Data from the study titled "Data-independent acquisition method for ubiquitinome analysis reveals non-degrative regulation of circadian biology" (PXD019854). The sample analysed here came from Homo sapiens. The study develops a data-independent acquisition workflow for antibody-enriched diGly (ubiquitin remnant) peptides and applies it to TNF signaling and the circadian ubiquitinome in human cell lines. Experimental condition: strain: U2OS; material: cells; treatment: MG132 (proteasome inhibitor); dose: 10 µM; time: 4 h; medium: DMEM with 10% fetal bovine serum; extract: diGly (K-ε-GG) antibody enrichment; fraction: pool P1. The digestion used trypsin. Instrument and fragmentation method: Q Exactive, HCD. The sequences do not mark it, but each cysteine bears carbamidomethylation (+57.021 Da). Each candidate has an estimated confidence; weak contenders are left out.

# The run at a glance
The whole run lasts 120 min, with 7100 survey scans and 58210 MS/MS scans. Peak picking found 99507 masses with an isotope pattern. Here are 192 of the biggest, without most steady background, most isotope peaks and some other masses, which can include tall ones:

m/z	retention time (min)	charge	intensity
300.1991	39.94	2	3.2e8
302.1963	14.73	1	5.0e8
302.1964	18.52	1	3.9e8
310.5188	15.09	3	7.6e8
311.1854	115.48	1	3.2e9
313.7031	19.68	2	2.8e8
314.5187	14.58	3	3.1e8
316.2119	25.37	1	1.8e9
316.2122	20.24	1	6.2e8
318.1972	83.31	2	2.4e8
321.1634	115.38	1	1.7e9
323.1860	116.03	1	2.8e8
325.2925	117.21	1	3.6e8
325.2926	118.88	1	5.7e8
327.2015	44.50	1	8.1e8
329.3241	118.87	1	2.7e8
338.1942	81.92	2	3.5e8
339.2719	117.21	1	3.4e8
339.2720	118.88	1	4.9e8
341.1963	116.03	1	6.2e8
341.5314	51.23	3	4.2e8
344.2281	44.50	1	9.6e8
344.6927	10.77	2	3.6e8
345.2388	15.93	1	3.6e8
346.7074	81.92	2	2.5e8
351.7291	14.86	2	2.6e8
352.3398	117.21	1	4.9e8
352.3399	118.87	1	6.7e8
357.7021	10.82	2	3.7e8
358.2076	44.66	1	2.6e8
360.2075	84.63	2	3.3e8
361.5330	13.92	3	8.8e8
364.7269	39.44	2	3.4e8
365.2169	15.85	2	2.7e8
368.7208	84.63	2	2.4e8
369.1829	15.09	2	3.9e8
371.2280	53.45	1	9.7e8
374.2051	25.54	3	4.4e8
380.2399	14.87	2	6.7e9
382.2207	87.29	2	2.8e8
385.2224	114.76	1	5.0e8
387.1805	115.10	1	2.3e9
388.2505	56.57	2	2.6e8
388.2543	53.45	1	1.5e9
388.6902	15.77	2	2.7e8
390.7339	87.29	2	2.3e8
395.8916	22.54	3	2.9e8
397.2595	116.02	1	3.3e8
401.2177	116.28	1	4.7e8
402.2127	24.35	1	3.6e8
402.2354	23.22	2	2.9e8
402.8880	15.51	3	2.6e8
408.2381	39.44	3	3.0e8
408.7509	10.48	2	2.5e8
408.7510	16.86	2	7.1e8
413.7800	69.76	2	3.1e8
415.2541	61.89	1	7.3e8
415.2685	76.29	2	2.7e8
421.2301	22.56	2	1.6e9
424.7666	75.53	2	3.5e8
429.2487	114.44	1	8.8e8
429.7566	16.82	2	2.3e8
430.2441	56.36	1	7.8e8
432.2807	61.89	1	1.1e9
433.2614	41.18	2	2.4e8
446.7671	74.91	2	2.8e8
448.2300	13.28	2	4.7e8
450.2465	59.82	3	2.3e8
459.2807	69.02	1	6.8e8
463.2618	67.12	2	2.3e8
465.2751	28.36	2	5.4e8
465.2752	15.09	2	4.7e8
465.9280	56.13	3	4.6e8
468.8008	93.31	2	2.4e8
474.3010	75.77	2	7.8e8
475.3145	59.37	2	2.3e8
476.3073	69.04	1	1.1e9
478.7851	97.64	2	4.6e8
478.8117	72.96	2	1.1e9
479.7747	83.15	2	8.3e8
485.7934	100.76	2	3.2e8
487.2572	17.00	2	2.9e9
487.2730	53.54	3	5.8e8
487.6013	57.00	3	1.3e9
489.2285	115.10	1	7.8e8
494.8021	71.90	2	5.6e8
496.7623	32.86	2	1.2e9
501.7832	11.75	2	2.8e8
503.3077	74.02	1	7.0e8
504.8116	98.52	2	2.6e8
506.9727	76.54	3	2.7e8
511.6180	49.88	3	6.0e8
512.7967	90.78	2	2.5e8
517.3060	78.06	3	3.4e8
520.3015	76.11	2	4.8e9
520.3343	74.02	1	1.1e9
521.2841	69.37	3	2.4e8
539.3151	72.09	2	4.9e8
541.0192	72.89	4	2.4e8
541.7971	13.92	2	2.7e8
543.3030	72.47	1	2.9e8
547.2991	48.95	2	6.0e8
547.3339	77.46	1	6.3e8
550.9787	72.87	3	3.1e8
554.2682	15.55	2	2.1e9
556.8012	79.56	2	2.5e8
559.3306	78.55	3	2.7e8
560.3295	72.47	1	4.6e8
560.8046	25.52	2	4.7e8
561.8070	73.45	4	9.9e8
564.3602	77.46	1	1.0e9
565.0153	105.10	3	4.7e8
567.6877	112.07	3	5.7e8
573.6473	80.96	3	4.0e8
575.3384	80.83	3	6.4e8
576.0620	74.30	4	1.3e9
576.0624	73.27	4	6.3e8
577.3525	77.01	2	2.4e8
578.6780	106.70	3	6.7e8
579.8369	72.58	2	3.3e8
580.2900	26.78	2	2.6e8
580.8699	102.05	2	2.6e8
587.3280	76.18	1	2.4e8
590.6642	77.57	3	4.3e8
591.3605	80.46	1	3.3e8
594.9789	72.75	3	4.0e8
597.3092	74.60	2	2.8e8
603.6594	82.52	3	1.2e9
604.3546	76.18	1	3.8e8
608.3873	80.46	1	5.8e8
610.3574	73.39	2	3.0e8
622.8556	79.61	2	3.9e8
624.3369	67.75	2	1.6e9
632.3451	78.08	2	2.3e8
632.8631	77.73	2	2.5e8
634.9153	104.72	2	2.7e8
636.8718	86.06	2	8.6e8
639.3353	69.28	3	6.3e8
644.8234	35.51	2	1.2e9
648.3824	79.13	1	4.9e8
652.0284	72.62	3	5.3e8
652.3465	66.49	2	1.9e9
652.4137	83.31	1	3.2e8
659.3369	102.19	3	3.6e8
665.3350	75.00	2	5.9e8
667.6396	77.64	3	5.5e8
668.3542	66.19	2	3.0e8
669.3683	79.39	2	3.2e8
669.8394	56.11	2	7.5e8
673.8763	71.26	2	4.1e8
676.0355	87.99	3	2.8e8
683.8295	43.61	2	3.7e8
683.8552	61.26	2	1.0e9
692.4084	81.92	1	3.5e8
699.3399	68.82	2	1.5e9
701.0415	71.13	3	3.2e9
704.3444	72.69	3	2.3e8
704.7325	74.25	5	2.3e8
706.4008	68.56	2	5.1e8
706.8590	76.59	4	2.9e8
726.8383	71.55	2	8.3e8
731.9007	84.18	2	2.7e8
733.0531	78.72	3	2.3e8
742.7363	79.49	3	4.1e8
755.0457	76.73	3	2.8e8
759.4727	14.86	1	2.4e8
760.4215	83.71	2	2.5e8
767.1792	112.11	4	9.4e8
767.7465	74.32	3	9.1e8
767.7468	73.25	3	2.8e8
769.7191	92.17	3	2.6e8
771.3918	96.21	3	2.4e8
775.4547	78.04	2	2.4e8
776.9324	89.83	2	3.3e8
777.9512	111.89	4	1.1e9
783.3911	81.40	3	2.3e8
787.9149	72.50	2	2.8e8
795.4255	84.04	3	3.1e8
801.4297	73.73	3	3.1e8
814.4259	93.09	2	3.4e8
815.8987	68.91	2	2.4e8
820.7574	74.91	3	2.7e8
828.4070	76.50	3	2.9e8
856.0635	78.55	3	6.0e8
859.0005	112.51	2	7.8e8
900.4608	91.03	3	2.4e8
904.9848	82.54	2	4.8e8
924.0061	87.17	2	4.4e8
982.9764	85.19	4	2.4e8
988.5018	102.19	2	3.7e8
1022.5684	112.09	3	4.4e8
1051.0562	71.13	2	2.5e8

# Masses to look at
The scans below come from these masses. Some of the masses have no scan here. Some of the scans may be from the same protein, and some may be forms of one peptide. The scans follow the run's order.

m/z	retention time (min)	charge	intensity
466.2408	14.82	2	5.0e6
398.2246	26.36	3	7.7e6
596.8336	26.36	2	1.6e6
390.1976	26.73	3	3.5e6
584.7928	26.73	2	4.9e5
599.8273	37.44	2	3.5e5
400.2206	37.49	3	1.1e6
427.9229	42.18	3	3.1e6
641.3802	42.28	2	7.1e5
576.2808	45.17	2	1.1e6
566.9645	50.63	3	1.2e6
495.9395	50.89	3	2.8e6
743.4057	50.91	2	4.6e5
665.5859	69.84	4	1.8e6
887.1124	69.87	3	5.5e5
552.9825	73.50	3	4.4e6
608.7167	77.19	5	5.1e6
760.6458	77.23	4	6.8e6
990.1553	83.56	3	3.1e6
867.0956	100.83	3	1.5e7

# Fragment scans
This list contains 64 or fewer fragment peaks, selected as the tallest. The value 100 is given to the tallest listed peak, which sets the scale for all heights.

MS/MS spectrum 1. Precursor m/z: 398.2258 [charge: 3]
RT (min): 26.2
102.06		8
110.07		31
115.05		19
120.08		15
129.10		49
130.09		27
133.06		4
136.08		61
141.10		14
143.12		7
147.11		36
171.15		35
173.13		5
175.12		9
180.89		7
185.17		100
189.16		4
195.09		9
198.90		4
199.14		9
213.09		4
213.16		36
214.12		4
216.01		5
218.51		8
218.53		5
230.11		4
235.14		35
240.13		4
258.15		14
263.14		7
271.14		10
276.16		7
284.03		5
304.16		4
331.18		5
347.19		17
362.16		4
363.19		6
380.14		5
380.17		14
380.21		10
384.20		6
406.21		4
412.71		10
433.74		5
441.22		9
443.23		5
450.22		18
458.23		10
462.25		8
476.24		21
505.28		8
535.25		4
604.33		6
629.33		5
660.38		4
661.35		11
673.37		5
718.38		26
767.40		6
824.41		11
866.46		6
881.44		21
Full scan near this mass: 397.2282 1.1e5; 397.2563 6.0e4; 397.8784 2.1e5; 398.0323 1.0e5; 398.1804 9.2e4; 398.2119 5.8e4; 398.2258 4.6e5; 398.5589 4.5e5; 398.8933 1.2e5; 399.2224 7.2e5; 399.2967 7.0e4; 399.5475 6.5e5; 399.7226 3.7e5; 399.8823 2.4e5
Peak annotations:
  147.11 y1 +K
  276.16 y2 +E
  347.19 y3 +A
  476.24 y4 +E
  718.38 y5 +K[GG]
  881.44 y6 +Y
  441.22 y6++
  213.16 b2 +IV
  129.10 y1-H2O
  130.09 y1-NH3
  258.15 y2-H2O
  458.23 y4-H2O
  185.17 a2
  171.15 internal VV-CO
  199.14 internal VV
  235.14 internal VY-CO
  263.14 internal VY
  406.21 internal YK[GG]
  443.23 internal K[GG]EA
  505.28 internal VYK[GG]
  535.25 internal YK[GG]E
  102.06 E immonium
  136.08 Y immonium
Putative peptide: IVVYK[GG]EAEK, probability 99%

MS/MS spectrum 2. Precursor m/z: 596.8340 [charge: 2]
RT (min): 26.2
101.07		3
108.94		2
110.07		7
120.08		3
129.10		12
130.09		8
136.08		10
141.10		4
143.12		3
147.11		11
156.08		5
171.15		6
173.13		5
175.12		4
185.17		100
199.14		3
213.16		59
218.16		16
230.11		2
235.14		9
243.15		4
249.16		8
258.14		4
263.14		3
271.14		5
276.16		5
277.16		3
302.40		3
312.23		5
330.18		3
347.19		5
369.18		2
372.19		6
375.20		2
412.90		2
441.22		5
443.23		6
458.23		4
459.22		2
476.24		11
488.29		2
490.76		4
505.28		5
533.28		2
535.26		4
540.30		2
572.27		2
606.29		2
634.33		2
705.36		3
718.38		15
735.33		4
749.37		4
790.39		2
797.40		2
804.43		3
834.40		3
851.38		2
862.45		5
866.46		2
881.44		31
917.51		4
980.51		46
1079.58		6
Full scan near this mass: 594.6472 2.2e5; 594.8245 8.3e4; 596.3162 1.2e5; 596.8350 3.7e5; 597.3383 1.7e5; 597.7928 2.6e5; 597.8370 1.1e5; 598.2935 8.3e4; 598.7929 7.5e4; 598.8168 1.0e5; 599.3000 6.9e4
The same neutral mass as scan 1, in a different charge state and at about the same time. The peaks in common include that scan's b2, y1, y2, y3, y4, y5, y6 and y6++.
Peak annotations:
  147.11 y1 +K
  276.16 y2 +E
  347.19 y3 +A
  476.24 y4 +E
  718.38 y5 +K[GG]
  881.44 y6 +Y
  441.22 y6++
  980.51 y7 +V
  490.76 y7++
  1079.58 y8 +V
  540.30 y8++
  213.16 b2 +IV
  312.23 b3 +V
  917.51 b7
  129.10 y1-H2O
  130.09 y1-NH3
  258.14 y2-H2O
  458.23 y4-H2O
  185.17 a2
  171.15 internal VV-CO
  199.14 internal VV
  235.14 internal VY-CO
  263.14 internal VY
  372.19 internal K[GG]E
  443.23 internal K[GG]EA
  505.28 internal VYK[GG]
  535.26 internal YK[GG]E
  572.27 internal K[GG]EAE
  606.29 internal YK[GG]EA
  136.08 Y immonium
Putative peptide: IVVYK[GG]EAEK, probability 99%

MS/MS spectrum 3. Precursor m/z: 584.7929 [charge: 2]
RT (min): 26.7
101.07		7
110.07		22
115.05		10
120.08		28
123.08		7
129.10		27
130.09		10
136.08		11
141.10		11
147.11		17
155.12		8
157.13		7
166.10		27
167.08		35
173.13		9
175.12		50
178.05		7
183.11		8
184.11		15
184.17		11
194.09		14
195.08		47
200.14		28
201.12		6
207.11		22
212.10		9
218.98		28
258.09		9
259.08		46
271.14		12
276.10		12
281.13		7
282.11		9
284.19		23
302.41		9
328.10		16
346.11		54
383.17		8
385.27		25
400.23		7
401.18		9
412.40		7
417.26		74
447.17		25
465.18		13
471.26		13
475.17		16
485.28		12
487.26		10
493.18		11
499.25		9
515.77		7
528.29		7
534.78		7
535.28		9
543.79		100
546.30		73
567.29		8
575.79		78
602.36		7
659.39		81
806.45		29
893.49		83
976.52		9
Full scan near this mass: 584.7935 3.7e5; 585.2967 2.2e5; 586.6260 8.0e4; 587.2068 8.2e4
Peak annotations:
  175.12 y1 +R
  417.26 y2 +K[GG]
  546.30 y3 +E
  659.39 y4 +L
  806.45 y5 +F
  893.49 y6 +S
  276.10 b2 +QM[Oxidation]
  400.23 y2-NH3
  528.29 y3-H2O
  976.52 y7-CH4SO
  212.10 b2-CH4SO
  258.09 b2-H2O
  259.08 b2-NH3
  346.11 b3-NH3
  493.18 b4-NH3
  101.07 a1
  575.79 prec-H2O++
  485.28 internal LEK[GG]
  120.08 F immonium
Putative peptide: QM[Oxidation]SFLEK[GG]R, probability 99%

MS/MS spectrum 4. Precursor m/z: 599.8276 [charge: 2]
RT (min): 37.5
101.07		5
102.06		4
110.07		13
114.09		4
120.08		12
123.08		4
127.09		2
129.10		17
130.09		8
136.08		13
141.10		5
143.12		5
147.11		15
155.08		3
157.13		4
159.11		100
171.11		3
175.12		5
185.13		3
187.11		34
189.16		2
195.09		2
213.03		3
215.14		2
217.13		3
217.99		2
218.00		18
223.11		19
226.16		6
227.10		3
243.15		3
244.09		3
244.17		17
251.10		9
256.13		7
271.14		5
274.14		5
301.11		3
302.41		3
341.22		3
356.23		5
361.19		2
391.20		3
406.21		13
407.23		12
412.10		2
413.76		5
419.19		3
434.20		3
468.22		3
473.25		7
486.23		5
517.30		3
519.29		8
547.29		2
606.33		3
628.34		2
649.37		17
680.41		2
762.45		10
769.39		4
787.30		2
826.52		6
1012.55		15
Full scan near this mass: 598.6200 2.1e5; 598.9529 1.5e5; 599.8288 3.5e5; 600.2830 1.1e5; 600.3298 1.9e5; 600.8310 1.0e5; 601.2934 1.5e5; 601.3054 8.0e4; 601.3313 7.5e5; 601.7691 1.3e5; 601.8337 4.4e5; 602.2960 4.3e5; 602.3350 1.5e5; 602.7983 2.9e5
Peak annotations:
  147.11 y1 +K
  244.17 y2 +P
  407.23 y3 +Y
  649.37 y4 +K[GG]
  762.45 y5 +I
  1012.55 y7 +SY
  187.11 b2 +SV
  274.14 b3 +S
  129.10 y1-H2O
  130.09 y1-NH3
  226.16 y2-H2O
  256.13 b3-H2O
  419.19 b4-H2O
  159.11 a2
  223.11 internal SY-CO
  251.10 internal SY
  356.23 internal IK[GG]
  406.21 internal K[GG]Y
  519.29 internal YIK[GG]
  606.33 internal SYIK[GG]
  136.08 Y immonium
Putative peptide: SVSYIK[GG]YPK, probability 99%

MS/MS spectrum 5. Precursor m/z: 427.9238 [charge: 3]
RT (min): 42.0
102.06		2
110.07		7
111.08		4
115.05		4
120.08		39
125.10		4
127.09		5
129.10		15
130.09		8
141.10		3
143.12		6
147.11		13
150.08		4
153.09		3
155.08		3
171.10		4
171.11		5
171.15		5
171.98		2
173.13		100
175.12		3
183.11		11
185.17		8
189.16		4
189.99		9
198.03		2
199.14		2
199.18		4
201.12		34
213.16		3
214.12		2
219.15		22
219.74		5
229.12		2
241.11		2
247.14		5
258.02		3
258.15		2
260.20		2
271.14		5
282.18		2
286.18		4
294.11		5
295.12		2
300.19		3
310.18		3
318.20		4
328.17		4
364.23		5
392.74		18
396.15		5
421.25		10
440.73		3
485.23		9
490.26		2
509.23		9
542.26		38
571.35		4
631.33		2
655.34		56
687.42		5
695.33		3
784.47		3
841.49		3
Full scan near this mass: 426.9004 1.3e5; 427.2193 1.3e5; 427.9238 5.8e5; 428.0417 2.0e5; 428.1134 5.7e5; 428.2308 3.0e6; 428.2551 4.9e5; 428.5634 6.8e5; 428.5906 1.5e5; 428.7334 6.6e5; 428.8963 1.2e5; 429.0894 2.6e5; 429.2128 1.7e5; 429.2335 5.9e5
Peak annotations:
  147.11 y1 +K
  260.20 y2 +L
  687.42 y5 +GK[GG]Q
  784.47 y6 +P
  392.74 y6++
  841.49 y7 +G
  421.25 y7++
  229.12 b2 +EV
  129.10 y1-H2O
  130.09 y1-NH3
  310.18 b3-H2O
  102.06 a1
  201.12 a2
  300.19 a3
Putative peptide: EVVLGPGK[GG]QLK, probability 99%

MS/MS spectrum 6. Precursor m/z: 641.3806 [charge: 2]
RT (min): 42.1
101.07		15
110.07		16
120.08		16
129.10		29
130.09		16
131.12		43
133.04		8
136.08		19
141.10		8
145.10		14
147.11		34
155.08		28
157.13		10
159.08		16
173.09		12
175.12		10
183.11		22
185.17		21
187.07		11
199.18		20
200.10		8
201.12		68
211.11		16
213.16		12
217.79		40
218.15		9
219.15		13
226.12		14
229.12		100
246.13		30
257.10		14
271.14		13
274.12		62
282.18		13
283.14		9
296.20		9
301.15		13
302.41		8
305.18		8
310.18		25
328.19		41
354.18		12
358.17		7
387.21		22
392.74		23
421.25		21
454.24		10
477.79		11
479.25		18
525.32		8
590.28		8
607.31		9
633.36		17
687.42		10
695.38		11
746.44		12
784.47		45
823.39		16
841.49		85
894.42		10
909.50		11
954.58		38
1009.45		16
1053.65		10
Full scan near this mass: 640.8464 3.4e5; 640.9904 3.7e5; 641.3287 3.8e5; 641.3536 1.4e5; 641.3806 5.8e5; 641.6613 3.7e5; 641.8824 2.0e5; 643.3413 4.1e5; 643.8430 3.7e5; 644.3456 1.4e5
Same neutral mass as scan 5, at another charge and at about the same time. Shared peaks include that scan's b2, y1, y5, y6, y6++, y7 and y7++.
Peak annotations:
  147.11 y1 +K
  687.42 y5
  784.47 y6 +P
  392.74 y6++
  841.49 y7 +G
  421.25 y7++
  954.58 y8 +L
  477.79 y8++
  1053.65 y9 +V
  229.12 b2 +EV
  328.19 b3 +V
  129.10 y1-H2O
  130.09 y1-NH3
  211.11 b2-H2O
  310.18 b3-H2O
  201.12 a2
  155.08 internal GP
  185.17 internal VL-CO
  213.16 internal VL
  454.24 internal GPGK[GG]
  101.07 Q immonium
Putative peptide: EVVLGPGK[GG]QLK, probability 99%
Probable co-eluting peptide: ATAGAYIASQTVK, 2+, precursor 640.85. Ions: b2 173.09, b4 301.15, y6 633.36, y7 746.44, y8 909.50

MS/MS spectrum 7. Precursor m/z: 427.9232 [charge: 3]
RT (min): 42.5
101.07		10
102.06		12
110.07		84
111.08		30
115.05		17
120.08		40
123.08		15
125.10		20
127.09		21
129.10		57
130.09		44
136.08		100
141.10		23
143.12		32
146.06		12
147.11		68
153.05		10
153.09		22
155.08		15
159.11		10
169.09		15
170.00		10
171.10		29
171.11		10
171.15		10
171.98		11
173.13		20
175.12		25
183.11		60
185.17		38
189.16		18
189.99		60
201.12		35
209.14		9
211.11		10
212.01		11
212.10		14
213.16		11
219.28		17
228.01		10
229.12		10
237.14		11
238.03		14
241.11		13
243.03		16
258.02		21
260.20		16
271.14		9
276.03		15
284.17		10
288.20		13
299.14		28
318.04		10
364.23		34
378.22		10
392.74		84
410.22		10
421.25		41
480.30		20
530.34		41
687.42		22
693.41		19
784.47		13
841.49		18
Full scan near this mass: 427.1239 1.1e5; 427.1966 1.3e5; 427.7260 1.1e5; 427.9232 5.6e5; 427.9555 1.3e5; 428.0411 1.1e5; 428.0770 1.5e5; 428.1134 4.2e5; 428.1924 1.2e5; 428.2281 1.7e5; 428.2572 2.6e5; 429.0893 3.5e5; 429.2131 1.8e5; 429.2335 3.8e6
The same neutral mass as scan 6, in a different charge state and at about the same time. The peaks in common include that scan's b2, y1, y5, y6, y6++, y7 and y7++.
Peak annotations:
  147.11 y1 +K
  260.20 y2 +L
  687.42 y5 +GK[GG]Q
  784.47 y6 +P
  392.74 y6++
  841.49 y7 +G
  421.25 y7++
  229.12 b2 +EV
  129.10 y1-H2O
  130.09 y1-NH3
  211.11 b2-H2O
  102.06 a1
  201.12 a2
  212.10 internal GPG
  101.07 Q immonium
Putative peptide: EVVLGPGK[GG]QLK, probability 99%

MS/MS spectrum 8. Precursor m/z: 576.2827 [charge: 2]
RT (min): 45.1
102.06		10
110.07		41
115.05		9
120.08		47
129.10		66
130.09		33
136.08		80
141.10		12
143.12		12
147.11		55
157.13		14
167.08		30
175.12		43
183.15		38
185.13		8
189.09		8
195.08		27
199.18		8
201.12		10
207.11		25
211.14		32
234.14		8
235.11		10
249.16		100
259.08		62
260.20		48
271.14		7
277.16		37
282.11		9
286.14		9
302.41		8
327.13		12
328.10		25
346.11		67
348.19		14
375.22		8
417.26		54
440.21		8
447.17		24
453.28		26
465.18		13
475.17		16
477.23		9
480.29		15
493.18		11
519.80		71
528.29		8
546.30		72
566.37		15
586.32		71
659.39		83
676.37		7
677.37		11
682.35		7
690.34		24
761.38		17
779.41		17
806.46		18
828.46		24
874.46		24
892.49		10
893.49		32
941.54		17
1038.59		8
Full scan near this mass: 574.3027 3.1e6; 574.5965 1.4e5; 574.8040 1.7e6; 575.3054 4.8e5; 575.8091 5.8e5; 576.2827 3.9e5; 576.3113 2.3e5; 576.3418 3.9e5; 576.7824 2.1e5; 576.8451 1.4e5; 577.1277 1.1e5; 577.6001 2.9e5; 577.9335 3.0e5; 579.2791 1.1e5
Against scan 3, this peptide measures about 17.02 Da lighter. The peaks in common include scan 3's y1, y2, y3, y4, y5 and y6. Moved by the same mass: scan 3's b2 to 259.08.
Peak annotations:
  175.12 y1 +R
  417.26 y2 +K[GG]
  546.30 y3 +E
  659.39 y4 +L
  806.46 y5 +F
  893.49 y6 +S
  259.08 b2 +[Gln->pyro-Glu]-QM[Oxidation]
  346.11 b3 +S
  493.18 b4 +F
  528.29 y3-H2O
  195.08 b2-CH4SO
  282.11 b3-CH4SO
  328.10 b3-H2O
  475.17 b4-H2O
  465.18 a4
  477.23 internal SFLE
  102.06 E immonium
  120.08 F immonium
Putative peptide: [Gln->pyro-Glu]-QM[Oxidation]SFLEK[GG]R, probability 99%

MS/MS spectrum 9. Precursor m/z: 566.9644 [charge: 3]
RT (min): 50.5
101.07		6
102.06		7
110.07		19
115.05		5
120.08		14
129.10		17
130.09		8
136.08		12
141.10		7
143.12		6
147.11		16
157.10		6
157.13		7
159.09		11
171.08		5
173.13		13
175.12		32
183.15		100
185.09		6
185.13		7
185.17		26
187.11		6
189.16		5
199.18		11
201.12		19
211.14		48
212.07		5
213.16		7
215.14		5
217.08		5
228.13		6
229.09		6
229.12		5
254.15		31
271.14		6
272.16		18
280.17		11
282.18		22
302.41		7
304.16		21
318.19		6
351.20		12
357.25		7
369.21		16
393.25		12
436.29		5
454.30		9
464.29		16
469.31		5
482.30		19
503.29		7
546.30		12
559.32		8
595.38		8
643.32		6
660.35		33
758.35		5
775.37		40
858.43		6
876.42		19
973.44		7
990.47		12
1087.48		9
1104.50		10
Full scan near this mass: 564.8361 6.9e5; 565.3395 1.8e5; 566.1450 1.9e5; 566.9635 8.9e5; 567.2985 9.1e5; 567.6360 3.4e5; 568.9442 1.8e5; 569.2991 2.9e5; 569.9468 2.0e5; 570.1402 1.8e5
Peak annotations:
  175.12 y1 +R
  304.16 y2 +E
  546.30 y3 +K[GG]
  660.35 y4 +N
  775.37 y5 +D
  876.42 y6 +T
  990.47 y7 +N
  1104.50 y8 +N
  211.14 b2 +PL
  282.18 b3 +A
  369.21 b4 +S
  482.30 b5 +L
  595.38 b6 +L
  643.32 y4-NH3
  758.35 y5-NH3
  973.44 y7-NH3
  1087.48 y8-NH3
  351.20 b4-H2O
  464.29 b5-H2O
  183.15 a2
  454.30 a5
  157.13 internal LA-CO
  173.13 internal SL-CO
  185.13 internal LA
  201.12 internal SL
  217.08 internal TD
  228.13 internal LN
  229.09 internal NN
  254.15 internal LAS-H2O
  272.16 internal LAS
  102.06 E immonium
Putative peptide: PLASLLNNTDNK[GG]ER, probability 99%

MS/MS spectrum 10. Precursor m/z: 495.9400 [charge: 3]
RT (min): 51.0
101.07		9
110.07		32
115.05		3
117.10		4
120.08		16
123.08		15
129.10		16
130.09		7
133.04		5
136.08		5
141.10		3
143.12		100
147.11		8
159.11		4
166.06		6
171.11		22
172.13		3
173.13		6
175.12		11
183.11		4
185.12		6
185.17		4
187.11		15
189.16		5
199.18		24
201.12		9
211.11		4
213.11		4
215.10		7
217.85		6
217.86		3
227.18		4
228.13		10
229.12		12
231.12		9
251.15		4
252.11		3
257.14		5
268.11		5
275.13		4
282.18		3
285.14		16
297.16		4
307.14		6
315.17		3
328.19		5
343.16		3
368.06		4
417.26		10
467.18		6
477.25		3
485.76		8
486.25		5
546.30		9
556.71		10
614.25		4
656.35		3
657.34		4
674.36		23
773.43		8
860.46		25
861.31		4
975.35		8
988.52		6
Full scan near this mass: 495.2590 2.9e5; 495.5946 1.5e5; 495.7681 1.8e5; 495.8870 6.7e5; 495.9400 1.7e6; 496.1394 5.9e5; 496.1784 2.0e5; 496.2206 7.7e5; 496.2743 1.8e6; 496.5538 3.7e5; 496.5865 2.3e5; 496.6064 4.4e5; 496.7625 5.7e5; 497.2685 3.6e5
Peak annotations:
  175.12 y1 +R
  417.26 y2 +K[GG]
  546.30 y3 +E
  674.36 y4 +Q
  773.43 y5 +V
  860.46 y6 +S
  988.52 y7 +Q
  171.11 b2 +GI
  656.35 b11++
  657.34 y4-NH3
  485.76 y7-H2O++
  486.25 y7-NH3++
  143.12 a2
  297.16 internal VQS-H2O
  315.17 internal VQS
  328.19 internal LDV
  343.16 internal DVQ
  101.07 Q immonium
Putative peptide: GILDVQSVQEK[GG]R, probability 99%
Probable co-eluting peptide: LIFHNSCFCCK, 3+, precursor 495.89. Ions: y1 147.11, b2 227.18, y2 307.14, y3 467.18, y4 614.25, y6 861.31, y7 975.35

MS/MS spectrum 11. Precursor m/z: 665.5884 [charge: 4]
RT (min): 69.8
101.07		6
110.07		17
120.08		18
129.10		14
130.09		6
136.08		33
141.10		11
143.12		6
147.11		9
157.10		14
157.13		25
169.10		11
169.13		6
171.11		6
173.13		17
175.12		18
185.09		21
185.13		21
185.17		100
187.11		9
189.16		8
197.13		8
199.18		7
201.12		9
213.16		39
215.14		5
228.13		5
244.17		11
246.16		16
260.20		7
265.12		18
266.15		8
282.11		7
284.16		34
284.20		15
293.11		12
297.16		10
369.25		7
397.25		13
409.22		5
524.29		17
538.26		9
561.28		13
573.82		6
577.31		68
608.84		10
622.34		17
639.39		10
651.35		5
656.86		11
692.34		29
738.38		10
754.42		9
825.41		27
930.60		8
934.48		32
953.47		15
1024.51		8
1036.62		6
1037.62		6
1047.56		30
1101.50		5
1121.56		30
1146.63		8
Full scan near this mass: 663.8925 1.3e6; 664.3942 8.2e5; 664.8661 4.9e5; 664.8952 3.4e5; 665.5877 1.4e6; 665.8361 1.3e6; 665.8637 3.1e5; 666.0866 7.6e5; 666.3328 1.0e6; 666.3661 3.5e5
Peak annotations:
  175.12 y1 +R
  246.16 y2 +A
  538.26 y4 +YE
  651.35 y5 +L
  738.38 y6 +S
  825.41 y7 +S
  953.47 y8 +Q
  1024.51 y9 +A
  1121.56 y10 +P
  561.28 y10++
  213.16 b2 +LV
  284.20 b3 +A
  185.17 a2
  297.16 internal PAQ
  101.07 Q immonium
  110.07 H immonium
  136.08 Y immonium
Putative peptide: LVALLDCAHDSTK[GG]PAQSSLYEAR, probability 99%

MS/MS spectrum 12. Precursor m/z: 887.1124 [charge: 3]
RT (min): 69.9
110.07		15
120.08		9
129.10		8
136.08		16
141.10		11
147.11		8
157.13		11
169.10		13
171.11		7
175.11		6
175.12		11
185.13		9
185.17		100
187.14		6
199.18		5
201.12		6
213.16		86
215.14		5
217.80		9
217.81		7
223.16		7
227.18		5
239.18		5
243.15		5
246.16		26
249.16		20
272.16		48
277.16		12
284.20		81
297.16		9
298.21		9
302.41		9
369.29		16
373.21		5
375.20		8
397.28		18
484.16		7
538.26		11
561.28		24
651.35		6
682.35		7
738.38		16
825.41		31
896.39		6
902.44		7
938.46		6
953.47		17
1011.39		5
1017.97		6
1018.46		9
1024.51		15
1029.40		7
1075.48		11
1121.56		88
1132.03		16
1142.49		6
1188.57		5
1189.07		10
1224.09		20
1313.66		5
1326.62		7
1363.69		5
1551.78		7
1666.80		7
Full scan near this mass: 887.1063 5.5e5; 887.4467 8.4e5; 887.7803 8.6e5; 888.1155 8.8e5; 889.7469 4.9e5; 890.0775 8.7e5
The same neutral mass as scan 11, at another charge and at about the same time. The peaks in common include that scan's y4, y5, y6, y7, y8, y9, y10 and y10++.
Peak annotations:
  175.12 y1 +R
  246.16 y2 +A
  375.20 y3 +E
  538.26 y4 +Y
  651.35 y5 +L
  738.38 y6 +S
  825.41 y7 +S
  953.47 y8 +Q
  1024.51 y9 +A
  1121.56 y10 +P
  561.28 y10++
  1363.69 y11 +K[GG]
  682.35 y11++
  1551.78 y13 +ST
  1666.80 y14 +D
  902.44 y15++ +H
  1017.97 y17++ +CA
  1075.48 y18++ +D
  1132.03 y19++ +L
  1188.57 y20++ +L
  1224.09 y21++ +A
  213.16 b2 +LV
  284.20 b3 +A
  397.28 b4 +L
  185.17 a2
  369.29 a4
  141.10 internal PA-CO
  157.13 internal AL-CO
  169.10 internal PA
  171.11 internal VA
  185.13 internal AL
  199.18 internal LL-CO
  201.12 internal SL
  227.18 internal LL
  249.16 internal LY-CO
  277.16 internal LY
  297.16 internal PAQ
  298.21 internal ALL
  484.16 internal DCAH
  110.07 H immonium
  136.08 Y immonium
  1189.07 y20++ M+1
Putative peptide: LVALLDCAHDSTK[GG]PAQSSLYEAR, probability 99%

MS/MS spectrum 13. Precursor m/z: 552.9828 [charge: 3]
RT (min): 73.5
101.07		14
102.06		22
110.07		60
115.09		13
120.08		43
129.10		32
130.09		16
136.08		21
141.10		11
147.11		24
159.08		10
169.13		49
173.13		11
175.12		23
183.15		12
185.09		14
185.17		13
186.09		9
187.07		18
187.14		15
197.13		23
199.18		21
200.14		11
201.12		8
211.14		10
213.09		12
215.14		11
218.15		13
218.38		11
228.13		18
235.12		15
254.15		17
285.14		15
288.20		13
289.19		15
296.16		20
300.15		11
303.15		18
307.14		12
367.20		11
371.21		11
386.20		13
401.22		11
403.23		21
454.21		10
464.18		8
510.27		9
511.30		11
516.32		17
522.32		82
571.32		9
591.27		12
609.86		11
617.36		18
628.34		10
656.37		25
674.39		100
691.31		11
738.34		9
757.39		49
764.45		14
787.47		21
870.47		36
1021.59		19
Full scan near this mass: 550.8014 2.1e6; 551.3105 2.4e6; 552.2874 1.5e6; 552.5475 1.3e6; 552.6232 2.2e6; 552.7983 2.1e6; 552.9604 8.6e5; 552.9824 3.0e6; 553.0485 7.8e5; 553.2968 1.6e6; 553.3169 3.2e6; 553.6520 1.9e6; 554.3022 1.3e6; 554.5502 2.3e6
Peak annotations:
  147.11 y1 +K
  218.15 y2 +A
  289.19 y3 +A
  403.23 y4 +N
  516.32 y5 +L
  617.36 y6 +T
  674.39 y7 +G
  787.47 y8 +I
  371.21 b2 +K[GG]Q
  571.32 b4 +SL
  628.34 b5 +G
  757.39 b6 +E
  870.47 b7 +L
  129.10 y1-H2O
  130.09 y1-NH3
  200.14 y2-H2O
  201.12 y2-NH3
  386.20 y4-NH3
  656.37 y7-H2O
  300.15 internal LGE
  101.07 Q immonium
  102.06 E immonium
Putative peptide: K[GG]QSLGELIGTLNAAK, probability 99%

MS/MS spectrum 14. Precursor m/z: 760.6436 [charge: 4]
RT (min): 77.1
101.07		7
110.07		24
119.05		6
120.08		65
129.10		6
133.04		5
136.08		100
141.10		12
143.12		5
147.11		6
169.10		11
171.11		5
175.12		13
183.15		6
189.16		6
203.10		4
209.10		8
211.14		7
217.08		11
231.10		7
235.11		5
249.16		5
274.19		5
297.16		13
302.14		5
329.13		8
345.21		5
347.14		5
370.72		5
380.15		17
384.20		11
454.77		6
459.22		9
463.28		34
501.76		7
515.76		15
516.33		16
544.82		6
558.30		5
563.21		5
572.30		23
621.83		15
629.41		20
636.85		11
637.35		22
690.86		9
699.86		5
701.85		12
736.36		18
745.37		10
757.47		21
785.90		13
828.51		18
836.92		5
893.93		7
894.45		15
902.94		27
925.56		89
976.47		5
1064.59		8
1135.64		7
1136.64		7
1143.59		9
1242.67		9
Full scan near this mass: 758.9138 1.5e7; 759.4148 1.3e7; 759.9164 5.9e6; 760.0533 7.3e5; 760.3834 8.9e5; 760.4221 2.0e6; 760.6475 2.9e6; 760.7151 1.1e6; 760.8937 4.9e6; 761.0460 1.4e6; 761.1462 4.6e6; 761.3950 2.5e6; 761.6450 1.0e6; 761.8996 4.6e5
Peak annotations:
  175.12 y1 +R
  274.19 y2 +V
  516.33 y3 +K[GG]
  629.41 y4 +I
  757.47 y5 +Q
  828.51 y6 +A
  925.56 y7 +P
  463.28 y7++
  544.82 y8++ +Y
  231.10 b2 +TE
  302.14 b3 +A
  459.22 b8++
  515.76 b9++ +L
  1143.59 b10 +L
  572.30 b10++
  1242.67 b11 +V
  621.83 b11++
  701.85 b12++ +C
  745.37 b13++ +S
  902.94 b16++ +VTD
  976.47 b17++ +F
  370.72 y5-NH3++
  454.77 y7-NH3++
  736.36 b13-H2O++
  785.90 b14-H2O++
  836.92 b15-NH3++
  893.93 b16-H2O++
  203.10 a2
  141.10 internal PA-CO
  169.10 internal PA
  217.08 internal TD
  297.16 internal PAQ
  329.13 internal VCS-H2O
  347.14 internal VCS
  101.07 Q immonium
  110.07 H immonium
  120.08 F immonium
  133.04 C(cam) immonium
  136.08 Y immonium
Putative peptide: TEALNHHNLLVCSVTDFYPAQIK[GG]VR, probability 99%

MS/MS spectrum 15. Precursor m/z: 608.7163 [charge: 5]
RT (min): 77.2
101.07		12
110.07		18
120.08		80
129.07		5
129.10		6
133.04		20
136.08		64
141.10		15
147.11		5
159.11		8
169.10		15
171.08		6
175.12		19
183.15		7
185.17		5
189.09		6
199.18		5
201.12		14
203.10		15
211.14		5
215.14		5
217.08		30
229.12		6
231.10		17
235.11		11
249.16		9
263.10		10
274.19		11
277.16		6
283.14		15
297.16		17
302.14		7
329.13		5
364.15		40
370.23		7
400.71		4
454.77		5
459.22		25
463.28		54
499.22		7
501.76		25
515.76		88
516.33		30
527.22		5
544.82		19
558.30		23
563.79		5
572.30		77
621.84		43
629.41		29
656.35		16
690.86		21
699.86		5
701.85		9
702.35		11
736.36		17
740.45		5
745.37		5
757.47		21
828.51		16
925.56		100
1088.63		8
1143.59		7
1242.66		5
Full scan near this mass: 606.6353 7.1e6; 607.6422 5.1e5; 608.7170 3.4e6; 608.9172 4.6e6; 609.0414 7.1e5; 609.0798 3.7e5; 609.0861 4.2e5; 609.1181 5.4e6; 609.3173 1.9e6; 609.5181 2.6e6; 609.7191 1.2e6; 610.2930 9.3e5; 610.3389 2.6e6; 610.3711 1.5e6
Same neutral mass as scan 14, at another charge and at about the same time. Recurring here: that scan's y2, y3, y4, y5, y6, y7, y7++ and y8++.
Peak annotations:
  175.12 y1 +R
  274.19 y2 +V
  516.33 y3 +K[GG]
  629.41 y4 +I
  757.47 y5 +Q
  828.51 y6 +A
  925.56 y7 +P
  463.28 y7++
  1088.63 y8 +Y
  544.82 y8++
  231.10 b2 +TE
  302.14 b3 +A
  459.22 b8++
  515.76 b9++ +L
  1143.59 b10 +L
  572.30 b10++
  1242.66 b11 +V
  621.84 b11++
  701.85 b12++ +C
  745.37 b13++ +S
  740.45 y5-NH3
  454.77 y7-NH3++
  563.79 b10-NH3++
  736.36 b13-H2O++
  203.10 a2
  141.10 internal PA-CO
  169.10 internal PA
  189.09 internal TD-CO
  201.12 internal VT
  217.08 internal TD
  235.11 internal DF-CO
  263.10 internal DF
  297.16 internal PAQ
  364.15 internal TDF
  527.22 internal TDFY
  101.07 Q immonium
  110.07 H immonium
  120.08 F immonium
  133.04 C(cam) immonium
  136.08 Y immonium
  702.35 b12++ M+1
Putative peptide: TEALNHHNLLVCSVTDFYPAQIK[GG]VR, probability 99%

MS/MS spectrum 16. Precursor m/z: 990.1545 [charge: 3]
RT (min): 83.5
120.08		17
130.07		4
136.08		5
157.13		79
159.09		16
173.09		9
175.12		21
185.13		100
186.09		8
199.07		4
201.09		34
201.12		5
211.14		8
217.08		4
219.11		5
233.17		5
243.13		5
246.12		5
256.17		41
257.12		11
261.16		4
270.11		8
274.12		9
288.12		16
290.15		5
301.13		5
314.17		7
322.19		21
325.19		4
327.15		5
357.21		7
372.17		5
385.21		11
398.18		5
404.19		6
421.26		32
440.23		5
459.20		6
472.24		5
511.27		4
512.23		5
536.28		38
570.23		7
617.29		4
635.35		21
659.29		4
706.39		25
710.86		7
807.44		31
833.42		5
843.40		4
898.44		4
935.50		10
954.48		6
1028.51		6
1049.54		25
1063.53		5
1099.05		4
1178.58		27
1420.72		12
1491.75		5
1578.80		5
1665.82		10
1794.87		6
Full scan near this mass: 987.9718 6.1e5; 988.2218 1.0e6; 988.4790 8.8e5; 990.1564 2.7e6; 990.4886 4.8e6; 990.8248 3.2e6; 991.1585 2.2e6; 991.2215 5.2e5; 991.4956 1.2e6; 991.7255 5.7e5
Peak annotations:
  175.12 y1 +R
  322.19 y2 +F
  421.26 y3 +V
  536.28 y4 +D
  635.35 y5 +V
  706.39 y6 +A
  807.44 y7 +T
  935.50 y8 +Q
  1049.54 y9 +N
  1178.58 y10 +E
  1420.72 y11 +K[GG]
  710.86 y11++
  1491.75 y12 +A
  1578.80 y13 +S
  1665.82 y14 +S
  833.42 y14++
  1794.87 y15 +E
  954.48 y16++ +L
  1063.53 y18++ +AF
  1099.05 y19++ +A
  185.13 b2 +AL
  256.17 b3 +A
  385.21 b4 +E
  472.24 b5 +S
  843.40 b8 +WNA
  157.13 a2
  357.21 a4
  173.09 internal TA
  186.09 internal NA
  199.07 internal ES-H2O
  201.09 internal AE
  217.08 internal ES
  219.11 internal AF
  233.17 internal FL-CO
  243.13 internal LE
  246.12 internal SW-CO
  257.12 internal NAA
  261.16 internal FL
  270.11 internal AES-H2O
  274.12 internal SW
  288.12 internal AES
  290.15 internal AAF
  301.13 internal WN
  314.17 internal LAE
  372.17 internal WNA
  404.19 internal NAAF
  459.20 internal SWNA
  120.08 F immonium
  159.09 W immonium
Putative peptide: ALAESWNAAFLESSAK[GG]ENQTAVDVFR, probability 99%

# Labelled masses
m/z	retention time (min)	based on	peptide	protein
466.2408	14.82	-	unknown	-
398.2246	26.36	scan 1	IVVYK[GG]EAEK	WRAP73
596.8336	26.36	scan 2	IVVYK[GG]EAEK	WRAP73
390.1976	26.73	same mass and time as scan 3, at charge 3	QM[Oxidation]SFLEK[GG]R	TCF25
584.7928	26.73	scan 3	QM[Oxidation]SFLEK[GG]R	TCF25
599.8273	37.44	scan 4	SVSYIK[GG]YPK	WRAP73
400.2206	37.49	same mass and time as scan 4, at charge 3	SVSYIK[GG]YPK	WRAP73
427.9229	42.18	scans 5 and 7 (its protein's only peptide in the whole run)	EVVLGPGK[GG]QLK	TRIM6 (rests on one peptide)
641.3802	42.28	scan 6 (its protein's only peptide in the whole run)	EVVLGPGK[GG]QLK	TRIM6 (rests on one peptide)
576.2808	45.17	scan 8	[Gln->pyro-Glu]-QM[Oxidation]SFLEK[GG]R	TCF25
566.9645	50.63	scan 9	PLASLLNNTDNK[GG]ER	ODAD2
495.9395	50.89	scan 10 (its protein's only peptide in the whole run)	GILDVQSVQEK[GG]R	SVIP (rests on one peptide)
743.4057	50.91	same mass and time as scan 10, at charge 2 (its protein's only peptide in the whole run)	GILDVQSVQEK[GG]R	SVIP (rests on one peptide)
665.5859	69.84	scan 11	LVALLDCAHDSTK[GG]PAQSSLYEAR	ODAD2
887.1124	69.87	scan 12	LVALLDCAHDSTK[GG]PAQSSLYEAR	ODAD2
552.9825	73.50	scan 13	K[GG]QSLGELIGTLNAAK	TPI1
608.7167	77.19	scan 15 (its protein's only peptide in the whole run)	TEALNHHNLLVCSVTDFYPAQIK[GG]VR	HLA-DQB1 (or a close relative) (rests on one peptide)
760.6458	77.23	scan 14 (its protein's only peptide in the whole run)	TEALNHHNLLVCSVTDFYPAQIK[GG]VR	HLA-DQB1 (or a close relative) (rests on one peptide)
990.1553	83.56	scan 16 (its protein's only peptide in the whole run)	ALAESWNAAFLESSAK[GG]ENQTAVDVFR	RHEB (rests on one peptide)
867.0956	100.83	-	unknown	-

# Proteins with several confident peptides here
- Scans 1, 2 and 4: 2 peptides of WD repeat-containing protein WRAP73 (WRAP73, Q9P2S5). These scans cover residues 125-133 and 272-280 of its 460 residues.
- Scans 9, 11 and 12: 2 peptides of Outer dynein arm-docking complex subunit 2 (ODAD2, Q5T2S8). These scans cover residues 581-603 and 718-731 of its 1044 residues.